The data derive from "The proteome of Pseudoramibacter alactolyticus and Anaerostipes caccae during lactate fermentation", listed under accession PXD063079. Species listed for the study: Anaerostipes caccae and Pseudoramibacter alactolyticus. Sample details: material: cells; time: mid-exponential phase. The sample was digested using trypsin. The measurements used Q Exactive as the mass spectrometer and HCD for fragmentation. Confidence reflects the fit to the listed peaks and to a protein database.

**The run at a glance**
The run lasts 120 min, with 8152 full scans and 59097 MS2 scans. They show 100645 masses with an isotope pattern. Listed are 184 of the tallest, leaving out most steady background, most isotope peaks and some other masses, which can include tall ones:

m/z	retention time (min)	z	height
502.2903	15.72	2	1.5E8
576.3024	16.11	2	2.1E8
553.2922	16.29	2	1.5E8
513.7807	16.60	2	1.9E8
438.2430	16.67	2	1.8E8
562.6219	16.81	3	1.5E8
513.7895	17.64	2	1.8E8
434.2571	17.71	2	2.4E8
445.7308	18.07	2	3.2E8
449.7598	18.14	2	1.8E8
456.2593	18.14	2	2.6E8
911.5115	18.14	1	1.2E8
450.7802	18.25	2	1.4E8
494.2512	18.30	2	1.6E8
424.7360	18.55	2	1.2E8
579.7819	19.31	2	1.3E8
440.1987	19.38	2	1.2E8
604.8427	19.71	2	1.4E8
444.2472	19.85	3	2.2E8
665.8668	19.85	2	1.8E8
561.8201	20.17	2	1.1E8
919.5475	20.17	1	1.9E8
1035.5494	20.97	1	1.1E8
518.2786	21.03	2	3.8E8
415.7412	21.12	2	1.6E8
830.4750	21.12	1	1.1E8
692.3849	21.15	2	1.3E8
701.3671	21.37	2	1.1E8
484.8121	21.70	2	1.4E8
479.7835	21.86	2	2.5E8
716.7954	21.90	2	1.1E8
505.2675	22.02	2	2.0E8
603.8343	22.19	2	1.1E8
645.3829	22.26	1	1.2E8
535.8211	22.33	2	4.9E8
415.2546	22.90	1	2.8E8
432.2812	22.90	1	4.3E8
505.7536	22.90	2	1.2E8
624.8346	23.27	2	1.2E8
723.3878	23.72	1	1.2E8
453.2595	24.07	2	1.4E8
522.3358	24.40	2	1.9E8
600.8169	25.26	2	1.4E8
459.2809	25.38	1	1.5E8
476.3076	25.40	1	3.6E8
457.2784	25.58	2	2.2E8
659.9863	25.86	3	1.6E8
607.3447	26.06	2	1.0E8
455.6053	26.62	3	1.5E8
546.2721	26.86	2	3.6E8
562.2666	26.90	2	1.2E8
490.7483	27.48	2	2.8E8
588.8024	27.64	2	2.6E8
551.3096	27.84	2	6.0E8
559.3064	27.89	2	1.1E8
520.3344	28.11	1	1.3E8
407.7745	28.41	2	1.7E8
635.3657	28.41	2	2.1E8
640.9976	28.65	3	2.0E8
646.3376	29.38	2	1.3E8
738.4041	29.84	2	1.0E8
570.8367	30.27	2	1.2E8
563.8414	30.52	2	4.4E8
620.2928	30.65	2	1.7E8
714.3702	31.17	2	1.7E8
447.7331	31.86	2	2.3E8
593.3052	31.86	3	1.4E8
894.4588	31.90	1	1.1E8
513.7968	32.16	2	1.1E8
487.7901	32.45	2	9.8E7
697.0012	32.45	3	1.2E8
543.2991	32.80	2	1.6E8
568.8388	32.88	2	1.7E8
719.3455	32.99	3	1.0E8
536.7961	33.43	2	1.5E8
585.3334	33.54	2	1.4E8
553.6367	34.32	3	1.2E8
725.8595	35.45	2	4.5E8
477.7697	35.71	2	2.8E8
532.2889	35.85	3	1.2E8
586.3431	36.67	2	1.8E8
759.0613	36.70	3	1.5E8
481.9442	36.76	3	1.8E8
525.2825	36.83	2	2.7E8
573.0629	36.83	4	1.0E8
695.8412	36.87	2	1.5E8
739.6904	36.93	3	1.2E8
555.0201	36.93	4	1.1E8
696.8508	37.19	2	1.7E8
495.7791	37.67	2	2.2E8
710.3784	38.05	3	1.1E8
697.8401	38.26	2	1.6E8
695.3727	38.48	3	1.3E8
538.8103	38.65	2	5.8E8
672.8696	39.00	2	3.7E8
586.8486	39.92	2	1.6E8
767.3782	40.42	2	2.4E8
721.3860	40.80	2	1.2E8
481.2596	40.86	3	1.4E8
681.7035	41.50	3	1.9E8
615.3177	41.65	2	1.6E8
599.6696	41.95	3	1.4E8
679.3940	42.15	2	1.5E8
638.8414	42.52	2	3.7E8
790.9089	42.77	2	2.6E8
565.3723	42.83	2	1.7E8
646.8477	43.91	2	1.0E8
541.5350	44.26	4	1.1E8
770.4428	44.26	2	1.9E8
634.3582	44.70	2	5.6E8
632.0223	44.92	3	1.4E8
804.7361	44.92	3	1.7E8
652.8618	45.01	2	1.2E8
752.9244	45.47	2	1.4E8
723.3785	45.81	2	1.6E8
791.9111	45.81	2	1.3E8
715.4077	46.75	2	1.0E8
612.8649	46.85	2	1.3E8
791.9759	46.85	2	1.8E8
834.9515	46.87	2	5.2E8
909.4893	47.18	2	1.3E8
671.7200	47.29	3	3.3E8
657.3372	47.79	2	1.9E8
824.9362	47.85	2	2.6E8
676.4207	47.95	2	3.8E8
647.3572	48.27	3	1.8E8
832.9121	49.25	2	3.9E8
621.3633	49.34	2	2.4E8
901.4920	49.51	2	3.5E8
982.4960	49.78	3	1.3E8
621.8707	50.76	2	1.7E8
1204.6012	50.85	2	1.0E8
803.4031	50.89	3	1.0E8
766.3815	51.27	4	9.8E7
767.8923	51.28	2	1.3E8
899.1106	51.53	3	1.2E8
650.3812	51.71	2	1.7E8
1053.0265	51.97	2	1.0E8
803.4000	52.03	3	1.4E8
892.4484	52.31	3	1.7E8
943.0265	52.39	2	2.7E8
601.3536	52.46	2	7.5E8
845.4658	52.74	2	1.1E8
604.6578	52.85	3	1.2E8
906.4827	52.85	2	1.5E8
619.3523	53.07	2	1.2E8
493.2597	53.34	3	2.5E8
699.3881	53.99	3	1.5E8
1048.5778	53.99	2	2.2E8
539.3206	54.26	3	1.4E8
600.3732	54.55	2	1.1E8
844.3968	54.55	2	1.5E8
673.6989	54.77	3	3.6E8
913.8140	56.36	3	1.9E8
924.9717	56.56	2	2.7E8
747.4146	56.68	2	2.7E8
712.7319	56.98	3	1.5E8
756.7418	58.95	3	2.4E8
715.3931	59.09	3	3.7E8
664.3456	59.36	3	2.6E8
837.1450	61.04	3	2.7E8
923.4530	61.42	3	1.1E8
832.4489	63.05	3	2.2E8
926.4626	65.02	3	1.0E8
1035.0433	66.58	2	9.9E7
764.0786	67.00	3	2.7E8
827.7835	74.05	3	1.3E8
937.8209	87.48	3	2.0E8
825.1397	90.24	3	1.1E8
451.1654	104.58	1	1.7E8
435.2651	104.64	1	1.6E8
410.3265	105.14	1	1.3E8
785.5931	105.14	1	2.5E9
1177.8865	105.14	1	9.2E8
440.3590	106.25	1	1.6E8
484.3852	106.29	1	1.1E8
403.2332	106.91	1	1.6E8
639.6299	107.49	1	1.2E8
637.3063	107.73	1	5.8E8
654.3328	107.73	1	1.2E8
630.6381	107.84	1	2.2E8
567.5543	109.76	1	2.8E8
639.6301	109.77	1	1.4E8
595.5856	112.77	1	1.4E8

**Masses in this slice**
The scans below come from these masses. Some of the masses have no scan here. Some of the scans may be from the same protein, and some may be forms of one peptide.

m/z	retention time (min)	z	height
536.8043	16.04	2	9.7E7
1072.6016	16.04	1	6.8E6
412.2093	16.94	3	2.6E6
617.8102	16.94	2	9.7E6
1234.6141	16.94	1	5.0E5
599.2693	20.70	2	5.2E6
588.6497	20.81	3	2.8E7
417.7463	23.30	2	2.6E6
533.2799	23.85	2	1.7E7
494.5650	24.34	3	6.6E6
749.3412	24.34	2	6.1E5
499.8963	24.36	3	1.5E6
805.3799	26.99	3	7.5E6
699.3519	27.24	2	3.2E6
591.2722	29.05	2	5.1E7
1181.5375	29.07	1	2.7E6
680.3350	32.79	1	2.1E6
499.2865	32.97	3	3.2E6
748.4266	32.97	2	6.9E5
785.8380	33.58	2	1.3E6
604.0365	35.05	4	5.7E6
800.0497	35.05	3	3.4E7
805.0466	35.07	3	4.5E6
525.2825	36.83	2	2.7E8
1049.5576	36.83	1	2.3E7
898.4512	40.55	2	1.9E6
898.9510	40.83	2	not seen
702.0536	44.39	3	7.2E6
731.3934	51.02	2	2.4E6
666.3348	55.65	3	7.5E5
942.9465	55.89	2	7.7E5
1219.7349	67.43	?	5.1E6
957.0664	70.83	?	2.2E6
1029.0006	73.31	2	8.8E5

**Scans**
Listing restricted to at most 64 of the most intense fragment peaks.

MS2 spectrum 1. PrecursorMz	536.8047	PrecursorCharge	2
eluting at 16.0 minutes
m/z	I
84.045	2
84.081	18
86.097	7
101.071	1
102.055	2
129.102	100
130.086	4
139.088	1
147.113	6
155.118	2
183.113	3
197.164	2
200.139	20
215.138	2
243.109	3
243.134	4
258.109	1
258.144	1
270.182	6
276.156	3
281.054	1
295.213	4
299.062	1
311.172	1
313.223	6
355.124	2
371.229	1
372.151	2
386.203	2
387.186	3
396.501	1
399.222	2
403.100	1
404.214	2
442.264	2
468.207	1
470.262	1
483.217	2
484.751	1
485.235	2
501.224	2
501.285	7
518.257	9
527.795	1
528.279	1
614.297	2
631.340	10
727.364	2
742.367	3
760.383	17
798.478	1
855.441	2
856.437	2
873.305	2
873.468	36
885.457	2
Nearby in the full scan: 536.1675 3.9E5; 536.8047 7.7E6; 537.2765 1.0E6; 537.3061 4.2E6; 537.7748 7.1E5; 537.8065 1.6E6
Hits:
1. AKLEINQEK 0.99
Protein: Electron transfer flavoprotein FAD-binding domain protein (etfA, B0MCR0, Anaerostipes caccae)
Fragment matches: 147.113 [y1] | 276.156 [y2] | 404.214 [y3] | 518.257 [y4] | 631.340 [y5] | 760.383 [y6] | 873.468 [y7] | 501.285 [y8²⁺] | 200.139 [b2] | 313.223 [b3] | 442.264 [b4] | 129.102 [y1-H2O] | 130.086 [y1-NH3] | 258.144 [y2-H2O] | 386.203 [y3-H2O] | 387.186 [y3-NH3] | 742.367 [y6-H2O] | 856.437 [y7-NH3] | 183.113 [b2-NH3] | 295.213 [b3-H2O] | 527.795 [precursor-H2O²⁺] | 215.138 [internal LE-CO] | 243.109 [internal NQ] | 243.134 [internal LE] | 258.109 [internal QE] | 371.229 [internal KLE] | 372.151 [internal NQE] | 470.262 [internal LEIN] | 485.235 [internal EINQ] | 84.045 [imm E-H2O] | 84.081 [imm K-NH3] | 86.097 [imm L/I] | 101.071 [imm Q] | 102.055 [imm E]

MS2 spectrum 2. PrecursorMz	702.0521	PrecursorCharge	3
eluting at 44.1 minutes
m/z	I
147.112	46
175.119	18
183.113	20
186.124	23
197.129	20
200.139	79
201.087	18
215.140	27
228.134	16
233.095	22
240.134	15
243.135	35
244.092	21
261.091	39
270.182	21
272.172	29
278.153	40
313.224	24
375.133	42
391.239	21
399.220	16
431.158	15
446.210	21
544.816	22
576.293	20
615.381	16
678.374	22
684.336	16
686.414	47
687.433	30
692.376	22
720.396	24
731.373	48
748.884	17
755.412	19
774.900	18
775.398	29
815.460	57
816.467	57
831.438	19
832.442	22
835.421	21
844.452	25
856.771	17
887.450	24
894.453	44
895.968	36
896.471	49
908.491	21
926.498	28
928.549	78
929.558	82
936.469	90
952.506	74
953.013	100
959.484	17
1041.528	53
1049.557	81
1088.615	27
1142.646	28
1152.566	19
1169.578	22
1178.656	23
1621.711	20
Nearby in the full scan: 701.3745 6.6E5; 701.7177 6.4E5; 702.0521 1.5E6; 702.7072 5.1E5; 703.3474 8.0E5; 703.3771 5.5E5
Hits:
1. AKLEINQEKITDLSELMK selected as M+1 0.99
Protein: Electron transfer flavoprotein FAD-binding domain protein (etfA, B0MCR0, Anaerostipes caccae)
Fragment matches: 147.112 [y1] | 278.153 [y2] | 391.239 [y3] | 720.396 [y6] | 835.421 [y7] | 936.469 [y8] | 1049.557 [y9] | 774.900 [y13²⁺] | 831.438 [y14²⁺] | 895.968 [y15²⁺] | 952.506 [y16²⁺] | 200.139 [b2] | 313.224 [b3] | 926.498 [b8] | 692.376 [b12²⁺] | 887.450 [y15-NH3²⁺] | 183.113 [b2-NH3] | 908.491 [b8-H2O] | 775.398 [y13²⁺ M+1] | 896.471 [y15²⁺ M+1] | 953.013 [y16²⁺ M+1]

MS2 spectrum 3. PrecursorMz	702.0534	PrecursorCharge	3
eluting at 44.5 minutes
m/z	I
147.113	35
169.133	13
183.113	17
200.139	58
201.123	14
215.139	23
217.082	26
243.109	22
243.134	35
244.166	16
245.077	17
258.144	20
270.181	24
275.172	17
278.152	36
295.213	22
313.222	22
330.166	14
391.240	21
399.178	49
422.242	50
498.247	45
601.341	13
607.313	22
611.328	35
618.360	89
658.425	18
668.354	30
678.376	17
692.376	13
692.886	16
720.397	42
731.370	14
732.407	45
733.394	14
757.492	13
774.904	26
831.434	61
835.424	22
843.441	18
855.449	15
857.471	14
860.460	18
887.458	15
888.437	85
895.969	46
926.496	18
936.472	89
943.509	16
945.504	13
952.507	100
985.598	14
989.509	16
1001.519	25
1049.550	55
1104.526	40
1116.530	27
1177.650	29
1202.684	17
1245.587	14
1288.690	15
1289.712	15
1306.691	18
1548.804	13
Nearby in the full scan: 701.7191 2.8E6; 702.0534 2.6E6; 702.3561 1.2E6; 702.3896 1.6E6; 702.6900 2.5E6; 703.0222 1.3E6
Hits:
1. AKLEINQEKITDLSELMK selected as M+1 0.99
Protein: Electron transfer flavoprotein FAD-binding domain protein (etfA, B0MCR0, Anaerostipes caccae)
Fragment matches: 147.113 [y1] | 278.152 [y2] | 391.240 [y3] | 607.313 [y5] | 720.397 [y6] | 835.424 [y7] | 936.472 [y8] | 1049.550 [y9] | 1177.650 [y10] | 1306.691 [y11] | 1548.804 [y13] | 774.904 [y13²⁺] | 831.434 [y14²⁺] | 895.969 [y15²⁺] | 952.507 [y16²⁺] | 200.139 [b2] | 313.222 [b3] | 926.496 [b8] | 692.376 [b12²⁺] | 1288.690 [y11-H2O] | 887.458 [y15-NH3²⁺] | 943.509 [y16-H2O²⁺] | 183.113 [b2-NH3] | 295.213 [b3-H2O] | 201.123 [internal LS] | 215.139 [internal IT] | 217.082 [internal TD] | 243.109 [internal NQ] | 243.134 [internal LE] | 258.144 [internal EK] | 330.166 [internal ITD]

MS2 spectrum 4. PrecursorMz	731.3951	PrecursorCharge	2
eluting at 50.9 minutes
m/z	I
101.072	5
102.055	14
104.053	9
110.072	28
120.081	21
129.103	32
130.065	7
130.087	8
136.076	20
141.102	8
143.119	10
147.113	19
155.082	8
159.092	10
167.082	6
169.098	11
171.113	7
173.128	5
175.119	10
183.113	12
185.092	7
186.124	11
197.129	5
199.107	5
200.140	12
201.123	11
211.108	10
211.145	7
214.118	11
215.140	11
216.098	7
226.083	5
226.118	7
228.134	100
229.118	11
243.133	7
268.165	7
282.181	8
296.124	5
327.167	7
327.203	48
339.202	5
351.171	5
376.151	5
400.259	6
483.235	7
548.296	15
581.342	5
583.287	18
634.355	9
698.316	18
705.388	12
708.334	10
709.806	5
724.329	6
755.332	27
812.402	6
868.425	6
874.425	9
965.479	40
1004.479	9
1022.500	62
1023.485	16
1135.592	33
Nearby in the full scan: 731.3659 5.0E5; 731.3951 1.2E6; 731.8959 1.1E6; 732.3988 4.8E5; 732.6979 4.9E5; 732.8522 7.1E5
Hits:
1. INVLGPLGN(deam)GFTMK 0.98
Protein: Dihydroorotate dehydrogenase B (NAD(+)), electron transfer subunit (pyrK, B0MGR0, Anaerostipes caccae)
Fragment matches: 147.113 [y1] | 583.287 [y5] | 698.316 [y6] | 755.332 [y7] | 868.425 [y8] | 965.479 [y9] | 483.235 [y9²⁺] | 1022.500 [y10] | 1135.592 [y11] | 228.134 [b2] | 327.203 [b3] | 129.103 [y1-H2O] | 130.087 [y1-NH3] | 1004.479 [y10-H2O] | 211.108 [b2-NH3] | 200.140 [a2] | 143.119 [internal LG-CO] | 155.082 [internal GP] | 171.113 [internal LG] | 186.124 [internal NV-CO] | 211.145 [internal PL] | 214.118 [internal NV] | 268.165 [internal LGP] | 104.053 [imm M] | 120.081 [imm F]

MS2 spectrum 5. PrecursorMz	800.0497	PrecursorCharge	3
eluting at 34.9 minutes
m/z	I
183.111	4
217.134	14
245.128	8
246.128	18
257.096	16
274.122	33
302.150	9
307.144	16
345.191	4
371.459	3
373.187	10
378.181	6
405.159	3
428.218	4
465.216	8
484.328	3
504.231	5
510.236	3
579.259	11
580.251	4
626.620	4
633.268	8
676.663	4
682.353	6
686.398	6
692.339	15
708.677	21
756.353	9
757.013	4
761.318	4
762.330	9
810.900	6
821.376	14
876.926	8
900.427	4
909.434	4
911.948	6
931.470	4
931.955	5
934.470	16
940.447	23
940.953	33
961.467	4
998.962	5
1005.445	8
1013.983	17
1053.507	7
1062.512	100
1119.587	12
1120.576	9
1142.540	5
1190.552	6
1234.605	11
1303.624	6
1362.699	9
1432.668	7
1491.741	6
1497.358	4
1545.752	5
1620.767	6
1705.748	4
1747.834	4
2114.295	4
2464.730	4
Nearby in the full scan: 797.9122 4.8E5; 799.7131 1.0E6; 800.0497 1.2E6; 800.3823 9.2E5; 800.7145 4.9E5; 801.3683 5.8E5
Hits:
1. IC(cam)PFGAMEEKDGKLEINSAC(cam)K selected as M+1 0.99
Protein: Electron transfer flavoprotein FAD-binding domain protein (etfA, B0MCR0, Anaerostipes caccae)
Fragment matches: 307.144 [y2] | 378.181 [y3] | 465.216 [y4] | 579.259 [y5] | 692.339 [y6] | 821.376 [y7] | 934.470 [y8] | 1119.587 [y10] | 1234.605 [y11] | 1362.699 [y12] | 1491.741 [y13] | 1620.767 [y14] | 810.900 [y14²⁺] | 911.948 [y16²⁺] | 940.447 [y17²⁺] | 1013.983 [y18²⁺] | 1062.512 [y19²⁺] | 708.677 [y19³⁺] | 1142.540 [y20²⁺] | 274.122 [b2] | 1053.507 [y19-H2O²⁺] | 246.128 [a2] | 217.134 [internal PF-CO] | 245.128 [internal PF] | 302.150 [internal PFG] | 373.187 [internal PFGA] | 405.159 [internal C(cam)PF] | 504.231 [internal PFGAM] | 633.268 [internal PFGAME] | 940.953 [y17²⁺ M+1]

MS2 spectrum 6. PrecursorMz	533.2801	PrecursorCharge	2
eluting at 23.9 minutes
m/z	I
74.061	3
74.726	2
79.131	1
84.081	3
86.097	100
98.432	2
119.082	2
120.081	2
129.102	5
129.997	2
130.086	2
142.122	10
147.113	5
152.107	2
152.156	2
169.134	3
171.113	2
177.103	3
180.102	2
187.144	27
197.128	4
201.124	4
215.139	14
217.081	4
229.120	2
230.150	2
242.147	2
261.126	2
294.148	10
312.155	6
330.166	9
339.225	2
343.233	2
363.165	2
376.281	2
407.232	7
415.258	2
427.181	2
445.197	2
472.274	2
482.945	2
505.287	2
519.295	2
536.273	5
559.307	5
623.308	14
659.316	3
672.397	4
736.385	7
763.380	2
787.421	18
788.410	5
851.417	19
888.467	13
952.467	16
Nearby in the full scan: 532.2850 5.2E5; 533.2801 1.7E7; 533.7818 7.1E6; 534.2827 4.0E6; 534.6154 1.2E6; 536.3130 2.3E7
Hits:
1. ITDLSELM(ox)K 0.99
Protein: Electron transfer flavoprotein FAD-binding domain protein (etfA, B0MCR0, Anaerostipes caccae)
Fragment matches: 147.113 [y1] | 294.148 [y2] | 407.232 [y3] | 536.273 [y4] | 623.308 [y5] | 312.155 [y5²⁺] | 736.385 [y6] | 851.417 [y7] | 952.467 [y8] | 215.139 [b2] | 330.166 [b3] | 659.316 [b6] | 129.102 [y1-H2O] | 130.086 [y1-NH3] | 230.150 [y2-CH4SO] | 343.233 [y3-CH4SO] | 472.274 [y4-CH4SO] | 559.307 [y5-CH4SO] | 787.421 [y7-CH4SO] | 888.467 [y8-CH4SO] | 197.128 [b2-H2O] | 187.144 [a2] | 201.124 [internal LS] | 217.081 [internal TD] | 229.120 [internal DL] | 261.126 [internal LM(ox)] | 74.061 [imm T] | 84.081 [imm K-NH3] | 86.097 [imm L/I]

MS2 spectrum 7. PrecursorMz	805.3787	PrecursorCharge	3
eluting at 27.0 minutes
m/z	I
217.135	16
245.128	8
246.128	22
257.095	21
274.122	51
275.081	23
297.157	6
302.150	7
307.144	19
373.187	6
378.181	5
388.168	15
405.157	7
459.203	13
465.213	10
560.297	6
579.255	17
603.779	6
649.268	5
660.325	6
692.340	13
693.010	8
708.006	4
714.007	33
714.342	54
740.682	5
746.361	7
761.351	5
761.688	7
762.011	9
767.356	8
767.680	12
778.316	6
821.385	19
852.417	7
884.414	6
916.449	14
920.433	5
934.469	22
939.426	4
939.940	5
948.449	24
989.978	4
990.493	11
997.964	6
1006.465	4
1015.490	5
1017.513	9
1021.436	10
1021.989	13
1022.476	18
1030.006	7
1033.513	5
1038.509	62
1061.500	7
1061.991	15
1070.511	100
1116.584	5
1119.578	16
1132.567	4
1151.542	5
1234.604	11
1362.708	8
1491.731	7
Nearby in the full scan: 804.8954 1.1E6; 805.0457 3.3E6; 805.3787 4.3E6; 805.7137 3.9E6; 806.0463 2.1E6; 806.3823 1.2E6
Hits:
1. IC(cam)PFGAM(ox)EEKDGKLEINSAC(cam)K selected as M+1 0.99
Protein: Electron transfer flavoprotein FAD-binding domain protein (etfA, B0MCR0, Anaerostipes caccae)
Fragment matches: 307.144 [y2] | 378.181 [y3] | 465.213 [y4] | 579.255 [y5] | 692.340 [y6] | 821.385 [y7] | 934.469 [y8] | 1119.578 [y10] | 560.297 [y10²⁺] | 1234.604 [y11] | 1362.708 [y12] | 884.414 [y15²⁺] | 948.449 [y17²⁺] | 1021.989 [y18²⁺] | 1070.511 [y19²⁺] | 714.007 [y19³⁺] | 767.356 [y20³⁺] | 274.122 [b2] | 916.449 [y8-H2O] | 852.417 [y15-CH4SO²⁺] | 939.940 [y17-NH3²⁺] | 989.978 [y18-CH4SO²⁺] | 1038.509 [y19-CH4SO²⁺] | 1061.500 [y19-H2O²⁺] | 1061.991 [y19-NH3²⁺] | 246.128 [a2] | 217.135 [internal PF-CO] | 245.128 [internal PF] | 302.150 [internal PFG] | 373.187 [internal PFGA] | 405.157 [internal C(cam)PF] | 649.268 [internal PFGAM(ox)E] | 714.342 [y19³⁺ M+1]

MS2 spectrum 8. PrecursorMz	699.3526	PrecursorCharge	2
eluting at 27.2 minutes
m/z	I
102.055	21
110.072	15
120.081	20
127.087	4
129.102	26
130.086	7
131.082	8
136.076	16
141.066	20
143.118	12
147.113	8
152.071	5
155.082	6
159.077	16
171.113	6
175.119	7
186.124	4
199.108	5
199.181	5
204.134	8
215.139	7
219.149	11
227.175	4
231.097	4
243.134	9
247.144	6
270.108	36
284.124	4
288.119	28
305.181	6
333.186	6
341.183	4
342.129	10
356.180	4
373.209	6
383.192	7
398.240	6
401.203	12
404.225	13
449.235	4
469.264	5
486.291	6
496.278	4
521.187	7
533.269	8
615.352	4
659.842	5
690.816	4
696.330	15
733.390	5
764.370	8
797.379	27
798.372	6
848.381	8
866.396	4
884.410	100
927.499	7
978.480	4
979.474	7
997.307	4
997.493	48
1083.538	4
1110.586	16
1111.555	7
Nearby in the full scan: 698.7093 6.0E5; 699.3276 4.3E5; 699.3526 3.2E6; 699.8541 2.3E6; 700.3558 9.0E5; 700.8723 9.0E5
Hits:
1. GTELLSTYEAGTR 0.99
Protein: Dihydroorotate dehydrogenase B (NAD(+)), electron transfer subunit (pyrK, B0MGR0, Anaerostipes caccae)
Fragment matches: 175.119 [y1] | 333.186 [y3] | 404.225 [y4] | 533.269 [y5] | 696.330 [y6] | 797.379 [y7] | 884.410 [y8] | 997.493 [y9] | 1110.586 [y10] | 159.077 [b2] | 288.119 [b3] | 401.203 [b4] | 866.396 [y8-H2O] | 141.066 [b2-H2O] | 270.108 [b3-H2O] | 383.192 [b4-H2O] | 496.278 [b5-H2O] | 131.082 [a2] | 373.209 [a4] | 199.181 [internal LL-CO] | 215.139 [internal EL-CO] | 227.175 [internal LL] | 231.097 [internal TE] | 243.134 [internal EL] | 102.055 [imm E] | 136.076 [imm Y]

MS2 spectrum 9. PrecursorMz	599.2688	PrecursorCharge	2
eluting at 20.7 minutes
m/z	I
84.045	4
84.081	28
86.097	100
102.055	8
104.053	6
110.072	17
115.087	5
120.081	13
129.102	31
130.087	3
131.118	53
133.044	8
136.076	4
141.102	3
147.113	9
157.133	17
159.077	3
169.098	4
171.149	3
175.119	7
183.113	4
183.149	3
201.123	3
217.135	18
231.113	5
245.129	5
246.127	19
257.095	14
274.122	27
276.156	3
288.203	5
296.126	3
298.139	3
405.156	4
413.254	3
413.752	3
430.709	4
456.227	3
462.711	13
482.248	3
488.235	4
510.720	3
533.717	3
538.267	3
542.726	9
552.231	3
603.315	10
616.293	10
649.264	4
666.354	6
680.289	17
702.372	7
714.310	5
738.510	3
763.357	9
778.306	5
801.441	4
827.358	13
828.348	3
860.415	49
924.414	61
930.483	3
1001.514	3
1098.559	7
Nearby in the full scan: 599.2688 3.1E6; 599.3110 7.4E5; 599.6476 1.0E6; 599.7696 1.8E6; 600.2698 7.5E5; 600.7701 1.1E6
Hits:
1. IC(cam)PFGAM(ox)EEK 0.99
Protein: Electron transfer flavoprotein FAD-binding domain protein (etfA, B0MCR0, Anaerostipes caccae)
Fragment matches: 147.113 [y1] | 276.156 [y2] | 552.231 [y4] | 680.289 [y6] | 827.358 [y7] | 924.414 [y8] | 462.711 [y8²⁺] | 542.726 [y9²⁺] | 274.122 [b2] | 129.102 [y1-H2O] | 130.087 [y1-NH3] | 488.235 [y4-CH4SO] | 616.293 [y6-CH4SO] | 763.357 [y7-CH4SO] | 860.415 [y8-CH4SO] | 430.709 [y8-CH4SO²⁺] | 533.717 [y9-H2O²⁺] | 246.127 [a2] | 217.135 [internal PF-CO] | 245.129 [internal PF] | 649.264 [internal PFGAM(ox)E] | 84.045 [imm E-H2O] | 84.081 [imm K-NH3] | 86.097 [imm L/I] | 102.055 [imm E] | 104.053 [imm M] | 120.081 [imm F] | 133.044 [imm C(cam)]

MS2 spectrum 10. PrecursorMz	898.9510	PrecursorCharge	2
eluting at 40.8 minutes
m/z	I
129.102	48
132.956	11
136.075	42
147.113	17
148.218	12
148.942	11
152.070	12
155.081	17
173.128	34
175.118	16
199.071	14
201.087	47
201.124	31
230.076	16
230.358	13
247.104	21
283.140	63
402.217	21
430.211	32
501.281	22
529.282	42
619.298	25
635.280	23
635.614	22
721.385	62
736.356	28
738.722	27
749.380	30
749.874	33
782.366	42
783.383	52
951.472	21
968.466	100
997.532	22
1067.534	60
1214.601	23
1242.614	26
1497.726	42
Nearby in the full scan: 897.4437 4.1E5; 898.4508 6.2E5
Hits:
1. EAVPGQFVSVYVNDGSK selected as M+1 0.85
2. anything else 0.15
Protein: Dihydroorotate dehydrogenase B (NAD(+)), electron transfer subunit (pyrK, B0MGR0, Anaerostipes caccae)
Fragment matches: 147.113 [y1] | 619.298 [y6] | 782.366 [y7] | 968.466 [y9] | 1067.534 [y10] | 1214.601 [y11] | 201.087 [b2] | 129.102 [y1-H2O] | 283.140 [internal PGQ] | 136.075 [imm Y]

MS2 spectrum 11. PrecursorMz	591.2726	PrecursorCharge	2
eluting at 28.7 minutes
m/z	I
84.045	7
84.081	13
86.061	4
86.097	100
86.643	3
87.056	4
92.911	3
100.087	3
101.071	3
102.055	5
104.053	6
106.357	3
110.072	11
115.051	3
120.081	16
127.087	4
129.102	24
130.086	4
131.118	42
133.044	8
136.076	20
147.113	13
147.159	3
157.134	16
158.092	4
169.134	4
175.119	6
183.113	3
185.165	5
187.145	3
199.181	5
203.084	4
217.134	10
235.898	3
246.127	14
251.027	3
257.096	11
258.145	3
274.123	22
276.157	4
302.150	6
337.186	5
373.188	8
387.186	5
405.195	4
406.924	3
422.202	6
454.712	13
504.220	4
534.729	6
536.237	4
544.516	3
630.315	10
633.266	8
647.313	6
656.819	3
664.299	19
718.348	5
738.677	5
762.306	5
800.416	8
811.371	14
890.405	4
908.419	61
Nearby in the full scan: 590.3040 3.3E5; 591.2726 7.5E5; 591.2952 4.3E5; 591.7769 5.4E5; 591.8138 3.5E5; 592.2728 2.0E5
Against scan 9, this peptide measures about 15.99 Da lighter. Recurring here: that scan's b2, y1 and y2. Moved by the same mass, divided by the ion's charge: scan 9's y4 to 536.237, y6 to 664.299, y7 to 811.371, y8 to 908.419, y8²⁺ to 454.712.
Hits:
1. IC(cam)PFGAMEEK 0.99
Protein: Electron transfer flavoprotein FAD-binding domain protein (etfA, B0MCR0, Anaerostipes caccae)
Fragment matches: 147.113 [y1] | 276.157 [y2] | 405.195 [y3] | 536.237 [y4] | 664.299 [y6] | 811.371 [y7] | 908.419 [y8] | 454.712 [y8²⁺] | 534.729 [y9²⁺] | 274.123 [b2] | 129.102 [y1-H2O] | 130.086 [y1-NH3] | 258.145 [y2-H2O] | 387.186 [y3-H2O] | 890.405 [y8-H2O] | 246.127 [a2] | 203.084 [internal AM] | 302.150 [internal PFG] | 373.188 [internal PFGA] | 84.045 [imm E-H2O] | 84.081 [imm K-NH3] | 86.097 [imm L/I] | 102.055 [imm E] | 104.053 [imm M] | 120.081 [imm F] | 133.044 [imm C(cam)]

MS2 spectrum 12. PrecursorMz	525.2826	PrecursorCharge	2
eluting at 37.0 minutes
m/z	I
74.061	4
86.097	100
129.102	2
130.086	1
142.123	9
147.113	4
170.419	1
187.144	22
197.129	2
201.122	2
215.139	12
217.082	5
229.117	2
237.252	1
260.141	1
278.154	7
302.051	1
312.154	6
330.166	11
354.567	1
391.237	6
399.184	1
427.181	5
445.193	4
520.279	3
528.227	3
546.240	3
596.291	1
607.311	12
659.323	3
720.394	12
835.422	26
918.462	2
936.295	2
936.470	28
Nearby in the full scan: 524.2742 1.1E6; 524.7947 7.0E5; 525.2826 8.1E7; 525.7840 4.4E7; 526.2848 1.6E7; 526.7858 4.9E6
Against scan 6, this peptide measures about 15.99 Da lighter. Shared peaks include scan 6's b2, b3, b6 and y1. Moved by the same mass: scan 6's y2 to 278.154, y3 to 391.237, y4 to 520.279, y5 to 607.311, y6 to 720.394.
Hits:
1. ITDLSELMK 0.99
Protein: Electron transfer flavoprotein FAD-binding domain protein (etfA, B0MCR0, Anaerostipes caccae)
Fragment matches: 147.113 [y1] | 278.154 [y2] | 391.237 [y3] | 520.279 [y4] | 607.311 [y5] | 720.394 [y6] | 835.422 [y7] | 936.470 [y8] | 215.139 [b2] | 330.166 [b3] | 659.323 [b6] | 129.102 [y1-H2O] | 130.086 [y1-NH3] | 260.141 [y2-H2O] | 918.462 [y8-H2O] | 197.129 [b2-H2O] | 312.154 [b3-H2O] | 187.144 [a2] | 201.122 [internal LS] | 217.082 [internal TD] | 229.117 [internal DL] | 445.193 [internal DLSE] | 74.061 [imm T] | 86.097 [imm L/I]

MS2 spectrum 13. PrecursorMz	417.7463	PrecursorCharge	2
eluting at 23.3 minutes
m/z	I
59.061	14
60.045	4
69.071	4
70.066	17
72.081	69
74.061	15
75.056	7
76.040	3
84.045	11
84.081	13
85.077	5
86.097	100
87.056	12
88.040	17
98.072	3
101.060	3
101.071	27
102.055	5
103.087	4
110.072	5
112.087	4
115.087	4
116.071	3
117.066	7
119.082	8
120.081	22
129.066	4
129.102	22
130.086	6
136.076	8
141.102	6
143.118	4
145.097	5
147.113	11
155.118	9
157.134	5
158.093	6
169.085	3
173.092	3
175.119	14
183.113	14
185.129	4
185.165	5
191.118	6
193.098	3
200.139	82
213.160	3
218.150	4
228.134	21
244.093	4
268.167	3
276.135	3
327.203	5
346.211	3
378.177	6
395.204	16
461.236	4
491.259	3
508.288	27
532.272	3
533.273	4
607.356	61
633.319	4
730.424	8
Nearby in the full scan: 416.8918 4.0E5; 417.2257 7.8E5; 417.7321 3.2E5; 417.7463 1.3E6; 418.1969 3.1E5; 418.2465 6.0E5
Hits:
1. NIVLGYR 0.95
Protein: Dihydroorotate dehydrogenase B (NAD(+)), electron transfer subunit (pyrK, B0MGR0, Anaerostipes caccae)
Fragment matches: 175.119 [y1] | 395.204 [y3] | 508.288 [y4] | 607.356 [y5] | 228.134 [b2] | 327.203 [b3] | 158.093 [y1-NH3] | 378.177 [y3-NH3] | 491.259 [y4-NH3] | 87.056 [a1] | 200.139 [a2] | 185.165 [internal IV-CO] | 213.160 [internal IV] | 72.081 [imm V] | 86.097 [imm L/I] | 112.087 [imm R-NH3] | 136.076 [imm Y]

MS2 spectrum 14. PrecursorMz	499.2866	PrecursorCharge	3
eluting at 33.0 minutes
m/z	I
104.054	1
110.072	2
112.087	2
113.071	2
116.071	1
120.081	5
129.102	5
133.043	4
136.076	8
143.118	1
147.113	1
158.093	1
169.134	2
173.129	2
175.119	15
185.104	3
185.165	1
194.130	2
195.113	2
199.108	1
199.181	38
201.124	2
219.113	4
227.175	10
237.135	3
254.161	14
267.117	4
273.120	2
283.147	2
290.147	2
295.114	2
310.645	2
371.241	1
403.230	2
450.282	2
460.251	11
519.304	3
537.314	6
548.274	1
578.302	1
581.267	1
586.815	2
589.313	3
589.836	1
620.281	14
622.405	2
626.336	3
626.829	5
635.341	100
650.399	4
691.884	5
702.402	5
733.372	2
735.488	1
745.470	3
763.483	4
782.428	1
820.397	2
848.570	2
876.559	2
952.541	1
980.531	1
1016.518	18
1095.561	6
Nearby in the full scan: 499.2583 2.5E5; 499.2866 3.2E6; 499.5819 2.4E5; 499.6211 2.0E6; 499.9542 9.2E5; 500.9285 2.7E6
Hits:
1. LLPRPVSIC(cam)GIDR 0.99
Protein: Dihydroorotate dehydrogenase B (NAD(+)), electron transfer subunit (pyrK, B0MGR0, Anaerostipes caccae)
Fragment matches: 175.119 [y1] | 290.147 [y2] | 403.230 [y3] | 460.251 [y4] | 620.281 [y5] | 310.645 [y5²⁺] | 733.372 [y6] | 820.397 [y7] | 1016.518 [y9] | 586.815 [y10²⁺] | 635.341 [y11²⁺] | 691.884 [y12²⁺] | 227.175 [b2] | 763.483 [b7] | 158.093 [y1-NH3] | 273.120 [y2-NH3] | 578.302 [y10-NH3²⁺] | 626.336 [y11-H2O²⁺] | 626.829 [y11-NH3²⁺] | 745.470 [b7-H2O] | 199.181 [a2] | 735.488 [a7] | 173.129 [internal SI-CO] | 201.124 [internal SI] | 254.161 [internal PR] | 450.282 [internal PRPV] | 537.314 [internal PRPVS] | 650.399 [internal PRPVSI] | 112.087 [imm R-NH3] | 133.043 [imm C(cam)]

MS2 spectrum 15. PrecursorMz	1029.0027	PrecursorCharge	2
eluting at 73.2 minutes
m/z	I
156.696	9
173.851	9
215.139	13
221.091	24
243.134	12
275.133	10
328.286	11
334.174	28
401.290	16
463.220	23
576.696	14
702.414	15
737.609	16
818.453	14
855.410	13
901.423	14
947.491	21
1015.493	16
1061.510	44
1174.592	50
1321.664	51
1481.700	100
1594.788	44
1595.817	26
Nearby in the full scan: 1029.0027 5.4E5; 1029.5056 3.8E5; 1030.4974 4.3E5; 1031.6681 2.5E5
Hits:
1. GYLELC(cam)FLDEDVSDLLR 0.99
Protein: HEPN domain protein (ANACAC_03553, B0MIU8, Anaerostipes caccae)
Fragment matches: 401.290 [y3] | 702.414 [y6] | 1061.510 [y9] | 1174.592 [y10] | 1321.664 [y11] | 1481.700 [y12] | 1594.788 [y13] | 221.091 [b2] | 334.174 [b3] | 463.220 [b4] | 215.139 [internal LE-CO] | 243.134 [internal LE]

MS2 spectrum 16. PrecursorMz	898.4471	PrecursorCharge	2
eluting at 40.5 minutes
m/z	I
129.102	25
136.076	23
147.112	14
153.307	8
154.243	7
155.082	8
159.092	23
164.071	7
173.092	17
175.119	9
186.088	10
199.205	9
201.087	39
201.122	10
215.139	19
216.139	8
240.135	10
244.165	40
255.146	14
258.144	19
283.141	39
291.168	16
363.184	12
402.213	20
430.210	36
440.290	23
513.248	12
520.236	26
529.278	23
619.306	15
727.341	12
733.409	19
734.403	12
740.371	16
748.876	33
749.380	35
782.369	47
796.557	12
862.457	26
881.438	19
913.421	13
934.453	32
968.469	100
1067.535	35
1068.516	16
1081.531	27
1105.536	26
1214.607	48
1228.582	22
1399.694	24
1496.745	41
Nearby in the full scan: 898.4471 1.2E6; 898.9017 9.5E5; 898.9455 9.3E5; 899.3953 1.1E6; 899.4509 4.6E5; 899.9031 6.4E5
Hits:
1. EAVPGQFVSVYVNDGSK 0.99
Protein: Dihydroorotate dehydrogenase B (NAD(+)), electron transfer subunit (pyrK, B0MGR0, Anaerostipes caccae)
Fragment matches: 147.112 [y1] | 291.168 [y3] | 520.236 [y5] | 619.306 [y6] | 782.369 [y7] | 881.438 [y8] | 968.469 [y9] | 1067.535 [y10] | 1214.607 [y11] | 1399.694 [y13] | 1496.745 [y14] | 748.876 [y14²⁺] | 201.087 [b2] | 129.102 [y1-H2O] | 740.371 [y14-NH3²⁺] | 173.092 [a2] | 155.082 [internal PG] | 186.088 [internal GQ] | 283.141 [internal PGQ] | 430.210 [internal PGQF] | 529.278 [internal PGQFV] | 136.076 [imm Y] | 749.380 [y14²⁺ M+1]

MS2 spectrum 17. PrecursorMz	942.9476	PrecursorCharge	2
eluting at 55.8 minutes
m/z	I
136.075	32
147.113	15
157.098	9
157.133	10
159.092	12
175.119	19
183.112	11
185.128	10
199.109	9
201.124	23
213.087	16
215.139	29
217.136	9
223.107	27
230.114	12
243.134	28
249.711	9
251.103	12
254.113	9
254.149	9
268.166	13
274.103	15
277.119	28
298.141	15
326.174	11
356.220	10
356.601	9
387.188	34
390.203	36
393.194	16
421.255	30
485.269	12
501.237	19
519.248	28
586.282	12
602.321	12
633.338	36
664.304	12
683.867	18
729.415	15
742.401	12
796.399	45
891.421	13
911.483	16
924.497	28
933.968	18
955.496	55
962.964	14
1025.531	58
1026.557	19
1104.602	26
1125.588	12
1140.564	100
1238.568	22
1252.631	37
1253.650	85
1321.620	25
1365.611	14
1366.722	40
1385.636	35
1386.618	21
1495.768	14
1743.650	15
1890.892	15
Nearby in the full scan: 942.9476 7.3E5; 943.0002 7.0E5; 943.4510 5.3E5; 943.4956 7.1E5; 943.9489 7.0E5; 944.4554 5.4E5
Hits:
1. LSADIFDMTLNVGDM(ox)AR 0.90
Protein: Dihydroorotate dehydrogenase B (NAD(+)), electron transfer subunit (pyrK, B0MGR0, Anaerostipes caccae)
Fragment matches: 175.119 [y1] | 393.194 [y3] | 664.304 [y6] | 891.421 [y8] | 1238.568 [y11] | 1385.636 [y12] | 201.124 [b2] | 387.188 [b4] | 1321.620 [y12-CH4SO] | 183.112 [b2-H2O] | 254.149 [b3-H2O]

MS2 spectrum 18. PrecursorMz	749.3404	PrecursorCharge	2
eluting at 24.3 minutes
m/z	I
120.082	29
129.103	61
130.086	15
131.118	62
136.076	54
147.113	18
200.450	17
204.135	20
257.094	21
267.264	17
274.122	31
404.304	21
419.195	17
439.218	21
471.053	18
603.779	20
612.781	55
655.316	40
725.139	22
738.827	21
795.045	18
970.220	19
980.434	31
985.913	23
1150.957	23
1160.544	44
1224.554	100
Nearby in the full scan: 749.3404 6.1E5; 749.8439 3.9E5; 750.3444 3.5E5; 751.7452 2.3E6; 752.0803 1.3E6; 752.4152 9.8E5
Compared with scan 9, this peptide measures about 300.14 Da heavier. The peaks in common include that scan's b2 and y1. Moved by the same mass, divided by the ion's charge: scan 9's y6 to 980.434 (y9 here), y8 to 1224.554 (y11 here), y8²⁺ to 612.781 (y11²⁺ here).
Hits:
1. IC(cam)PFGAM(ox)EEKDGK 0.90
Protein: Electron transfer flavoprotein FAD-binding domain protein (etfA, B0MCR0, Anaerostipes caccae)
Fragment matches: 147.113 [y1] | 204.135 [y2] | 980.434 [y9] | 1224.554 [y11] | 612.781 [y11²⁺] | 274.122 [b2] | 129.103 [y1-H2O] | 130.086 [y1-NH3] | 603.779 [y11-H2O²⁺] | 120.082 [imm F]

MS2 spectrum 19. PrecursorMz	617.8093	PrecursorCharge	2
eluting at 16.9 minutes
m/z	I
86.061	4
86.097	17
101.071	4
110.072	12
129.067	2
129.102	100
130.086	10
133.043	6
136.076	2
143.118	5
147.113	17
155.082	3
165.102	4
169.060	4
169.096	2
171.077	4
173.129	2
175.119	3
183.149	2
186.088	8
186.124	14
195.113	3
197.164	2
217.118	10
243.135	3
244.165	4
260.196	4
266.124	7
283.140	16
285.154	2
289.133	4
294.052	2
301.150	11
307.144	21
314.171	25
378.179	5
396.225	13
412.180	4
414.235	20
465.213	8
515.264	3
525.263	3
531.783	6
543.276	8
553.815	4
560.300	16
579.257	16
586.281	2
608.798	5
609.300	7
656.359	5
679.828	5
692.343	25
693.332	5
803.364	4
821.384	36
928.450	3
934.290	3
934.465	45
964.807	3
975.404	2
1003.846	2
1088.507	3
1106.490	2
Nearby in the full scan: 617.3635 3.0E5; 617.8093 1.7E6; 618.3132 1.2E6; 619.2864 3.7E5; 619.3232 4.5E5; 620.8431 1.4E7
Hits:
1. DGKLEINSAC(cam)K 0.99
Protein: Electron transfer flavoprotein FAD-binding domain protein (etfA, B0MCR0, Anaerostipes caccae)
Fragment matches: 147.113 [y1] | 307.144 [y2] | 378.179 [y3] | 465.213 [y4] | 579.257 [y5] | 692.343 [y6] | 821.384 [y7] | 934.465 [y8] | 531.783 [y9²⁺] | 560.300 [y10²⁺] | 301.150 [b3] | 414.235 [b4] | 543.276 [b5] | 656.359 [b6] | 1088.507 [b10] | 129.102 [y1-H2O] | 130.086 [y1-NH3] | 289.133 [y2-H2O] | 803.364 [y7-H2O] | 283.140 [b3-H2O] | 396.225 [b4-H2O] | 525.263 [b5-H2O] | 608.798 [precursor-H2O²⁺] | 609.300 [precursor-NH3²⁺] | 186.124 [internal GK] | 243.135 [internal LE] | 86.097 [imm L/I] | 133.043 [imm C(cam)]

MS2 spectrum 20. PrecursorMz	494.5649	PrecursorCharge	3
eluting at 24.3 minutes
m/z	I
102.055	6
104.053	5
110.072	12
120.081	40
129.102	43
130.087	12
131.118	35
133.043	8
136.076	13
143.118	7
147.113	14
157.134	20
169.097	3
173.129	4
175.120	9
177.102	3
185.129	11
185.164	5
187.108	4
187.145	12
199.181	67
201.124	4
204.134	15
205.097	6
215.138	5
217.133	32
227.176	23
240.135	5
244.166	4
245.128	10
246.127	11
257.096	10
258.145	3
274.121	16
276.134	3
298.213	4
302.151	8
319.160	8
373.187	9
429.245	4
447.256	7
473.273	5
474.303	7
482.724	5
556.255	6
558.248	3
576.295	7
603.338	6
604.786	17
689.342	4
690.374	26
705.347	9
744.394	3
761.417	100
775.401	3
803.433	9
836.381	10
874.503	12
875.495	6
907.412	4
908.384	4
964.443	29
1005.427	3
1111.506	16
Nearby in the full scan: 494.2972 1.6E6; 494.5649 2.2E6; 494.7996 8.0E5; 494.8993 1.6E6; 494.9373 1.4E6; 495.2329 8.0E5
Compared with scan 18, the neutral mass is about 15.99 Da lighter. Shared peaks include that scan's b2, y1 and y2. Shifted by that mass, divided by the ion's charge: that scan's y9 to 964.443, y11²⁺ to 604.786.
Hits:
1. IC(cam)PFGAMEEKDGK 0.99
Protein: Electron transfer flavoprotein FAD-binding domain protein (etfA, B0MCR0, Anaerostipes caccae)
Fragment matches: 147.113 [y1] | 204.134 [y2] | 319.160 [y3] | 447.256 [y4] | 576.295 [y5] | 705.347 [y6] | 836.381 [y7] | 907.412 [y8] | 964.443 [y9] | 482.724 [y9²⁺] | 1111.506 [y10] | 556.255 [y10²⁺] | 604.786 [y11²⁺] | 274.121 [b2] | 129.102 [y1-H2O] | 130.087 [y1-NH3] | 187.108 [y2-NH3] | 429.245 [y4-H2O] | 246.127 [a2] | 276.134 [internal FGA] | 302.151 [internal PFG] | 373.187 [internal PFGA] | 102.055 [imm E] | 104.053 [imm M] | 120.081 [imm F] | 133.043 [imm C(cam)]

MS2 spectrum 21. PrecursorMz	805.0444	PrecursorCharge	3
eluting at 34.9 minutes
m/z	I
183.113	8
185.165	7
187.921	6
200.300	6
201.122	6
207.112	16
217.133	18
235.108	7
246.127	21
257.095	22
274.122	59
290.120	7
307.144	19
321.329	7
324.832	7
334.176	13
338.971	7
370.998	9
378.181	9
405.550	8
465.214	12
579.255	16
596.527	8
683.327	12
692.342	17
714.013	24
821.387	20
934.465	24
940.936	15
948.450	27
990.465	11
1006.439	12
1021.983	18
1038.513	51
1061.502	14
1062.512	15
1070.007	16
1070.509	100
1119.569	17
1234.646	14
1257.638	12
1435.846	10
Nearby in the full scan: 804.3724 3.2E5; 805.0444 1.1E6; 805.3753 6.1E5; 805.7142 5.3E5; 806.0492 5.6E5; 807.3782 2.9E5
Relative to scan 18, this peptide measures about 915.45 Da heavier. Shared peaks include scan 18's b2. Shifted by that mass, divided by the ion's charge: scan 18's y2 to 1119.569 (y10 here), y11²⁺ to 1070.509 (y19²⁺ here).
Hits:
1. IC(cam)PFGAM(ox)EEKDGKLEINSAC(cam)K 0.99
Protein: Electron transfer flavoprotein FAD-binding domain protein (etfA, B0MCR0, Anaerostipes caccae)
Fragment matches: 307.144 [y2] | 378.181 [y3] | 465.214 [y4] | 579.255 [y5] | 692.342 [y6] | 821.387 [y7] | 934.465 [y8] | 1119.569 [y10] | 948.450 [y17²⁺] | 1021.983 [y18²⁺] | 1070.509 [y19²⁺] | 714.013 [y19³⁺] | 274.122 [b2] | 290.120 [y2-NH3] | 1038.513 [y19-CH4SO²⁺] | 1061.502 [y19-H2O²⁺] | 246.127 [a2]

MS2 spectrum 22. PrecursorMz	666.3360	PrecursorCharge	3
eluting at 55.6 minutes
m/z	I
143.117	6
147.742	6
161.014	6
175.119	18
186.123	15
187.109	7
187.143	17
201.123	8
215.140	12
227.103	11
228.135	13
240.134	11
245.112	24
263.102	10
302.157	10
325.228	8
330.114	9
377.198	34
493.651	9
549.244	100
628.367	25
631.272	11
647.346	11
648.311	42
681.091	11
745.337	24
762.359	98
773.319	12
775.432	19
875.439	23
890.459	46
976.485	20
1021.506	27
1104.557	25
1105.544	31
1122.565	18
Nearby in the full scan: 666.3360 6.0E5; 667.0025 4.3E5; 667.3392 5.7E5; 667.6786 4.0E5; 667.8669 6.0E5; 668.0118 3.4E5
Hits:
1. KLSADIFDMTLNVGDMAR 0.99
Protein: Dihydroorotate dehydrogenase B (NAD(+)), electron transfer subunit (pyrK, B0MGR0, Anaerostipes caccae)
Fragment matches: 175.119 [y1] | 377.198 [y3] | 549.244 [y5] | 648.311 [y6] | 762.359 [y7] | 875.439 [y8] | 976.485 [y9] | 628.367 [b6] | 775.432 [b7] | 890.459 [b8] | 1021.506 [b9] | 745.337 [y7-NH3] | 187.143 [internal TL-CO] | 201.123 [internal LS] | 215.140 [internal TL] | 228.135 [internal LN] | 263.102 [internal FD]

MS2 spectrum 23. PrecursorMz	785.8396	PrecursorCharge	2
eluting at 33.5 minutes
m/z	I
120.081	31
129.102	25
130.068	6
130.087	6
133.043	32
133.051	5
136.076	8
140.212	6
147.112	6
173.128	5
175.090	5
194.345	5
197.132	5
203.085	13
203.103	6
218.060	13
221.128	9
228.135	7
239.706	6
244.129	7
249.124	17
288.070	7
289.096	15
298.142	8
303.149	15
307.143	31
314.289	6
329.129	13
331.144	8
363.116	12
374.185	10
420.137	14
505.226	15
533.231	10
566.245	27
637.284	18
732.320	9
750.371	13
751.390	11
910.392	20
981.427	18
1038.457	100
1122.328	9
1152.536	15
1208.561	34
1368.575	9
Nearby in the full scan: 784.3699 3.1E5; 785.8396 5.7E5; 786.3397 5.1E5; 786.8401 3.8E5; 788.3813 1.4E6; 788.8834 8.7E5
Hits:
1. MAC(cam)GIGAC(cam)LAC(cam)VC(cam)K 0.99
Protein: Dihydroorotate dehydrogenase B (NAD(+)), electron transfer subunit (pyrK, B0MGR0, Anaerostipes caccae)
Fragment matches: 147.112 [y1] | 307.143 [y2] | 566.245 [y4] | 637.284 [y5] | 750.371 [y6] | 910.392 [y7] | 981.427 [y8] | 1038.457 [y9] | 1208.561 [y11] | 1368.575 [y12] | 203.085 [b2] | 363.116 [b3] | 420.137 [b4] | 533.231 [b5] | 129.102 [y1-H2O] | 130.087 [y1-NH3] | 175.090 [a2] | 505.226 [a5] | 218.060 [internal C(cam)G] | 228.135 [internal GIG] | 289.096 [internal AC(cam)G] | 331.144 [internal C(cam)GI] | 133.043 [imm C(cam)]

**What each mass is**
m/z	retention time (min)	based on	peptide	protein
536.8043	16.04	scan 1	AKLEINQEK	etfA
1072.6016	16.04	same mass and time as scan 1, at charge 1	AKLEINQEK	etfA
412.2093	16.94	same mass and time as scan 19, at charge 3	DGKLEINSAC(cam)K	etfA
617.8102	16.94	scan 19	DGKLEINSAC(cam)K	etfA
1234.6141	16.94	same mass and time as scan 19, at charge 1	DGKLEINSAC(cam)K	etfA
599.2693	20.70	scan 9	IC(cam)PFGAM(ox)EEK	etfA
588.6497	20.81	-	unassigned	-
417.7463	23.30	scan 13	NIVLGYR	pyrK
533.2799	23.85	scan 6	ITDLSELM(ox)K	etfA
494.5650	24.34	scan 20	IC(cam)PFGAMEEKDGK	etfA
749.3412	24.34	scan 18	IC(cam)PFGAM(ox)EEKDGK	etfA
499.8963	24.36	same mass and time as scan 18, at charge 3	IC(cam)PFGAM(ox)EEKDGK	etfA
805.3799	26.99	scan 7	IC(cam)PFGAM(ox)EEKDGKLEINSAC(cam)K selected as M+1	etfA
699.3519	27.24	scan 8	GTELLSTYEAGTR	pyrK
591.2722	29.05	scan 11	IC(cam)PFGAMEEK	etfA
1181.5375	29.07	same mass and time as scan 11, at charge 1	IC(cam)PFGAMEEK	etfA
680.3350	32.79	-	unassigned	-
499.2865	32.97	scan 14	LLPRPVSIC(cam)GIDR	pyrK
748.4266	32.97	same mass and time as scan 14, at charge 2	LLPRPVSIC(cam)GIDR	pyrK
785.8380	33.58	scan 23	MAC(cam)GIGAC(cam)LAC(cam)VC(cam)K	pyrK
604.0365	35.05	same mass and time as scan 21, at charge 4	IC(cam)PFGAM(ox)EEKDGKLEINSAC(cam)K	etfA
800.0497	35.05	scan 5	IC(cam)PFGAMEEKDGKLEINSAC(cam)K selected as M+1	etfA
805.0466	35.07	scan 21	IC(cam)PFGAM(ox)EEKDGKLEINSAC(cam)K	etfA
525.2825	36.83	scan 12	ITDLSELMK	etfA
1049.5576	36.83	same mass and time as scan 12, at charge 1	ITDLSELMK	etfA
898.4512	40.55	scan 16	EAVPGQFVSVYVNDGSK	pyrK
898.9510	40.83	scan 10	EAVPGQFVSVYVNDGSK selected as M+1	pyrK
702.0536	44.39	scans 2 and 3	AKLEINQEKITDLSELMK selected as M+1	etfA
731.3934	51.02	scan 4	INVLGPLGN(deam)GFTMK	pyrK
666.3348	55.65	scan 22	KLSADIFDMTLNVGDMAR	pyrK
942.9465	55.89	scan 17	LSADIFDMTLNVGDM(ox)AR	pyrK
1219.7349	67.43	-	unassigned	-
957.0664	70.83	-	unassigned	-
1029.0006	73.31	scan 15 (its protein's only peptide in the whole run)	GYLELC(cam)FLDEDVSDLLR	HEPN domain protein (B0MIU8) (rests on one peptide)

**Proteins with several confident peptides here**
- Scans 1, 2, 3, 5, 6, 7, 9, 11, 12, 18, 19, 20 and 21: 7 peptides of Electron transfer flavoprotein FAD-binding domain protein (etfA, B0MCR0, Anaerostipes caccae). These scans cover residues 2-40 of its 397 residues.
- Scans 4, 8, 10, 13, 14, 16, 17, 22 and 23: 8 peptides of Dihydroorotate dehydrogenase B (NAD(+)), electron transfer subunit (pyrK, B0MGR0, Anaerostipes caccae). These scans cover residues 15-62, 77-103, 131-137 and 213-226 of its 255 residues.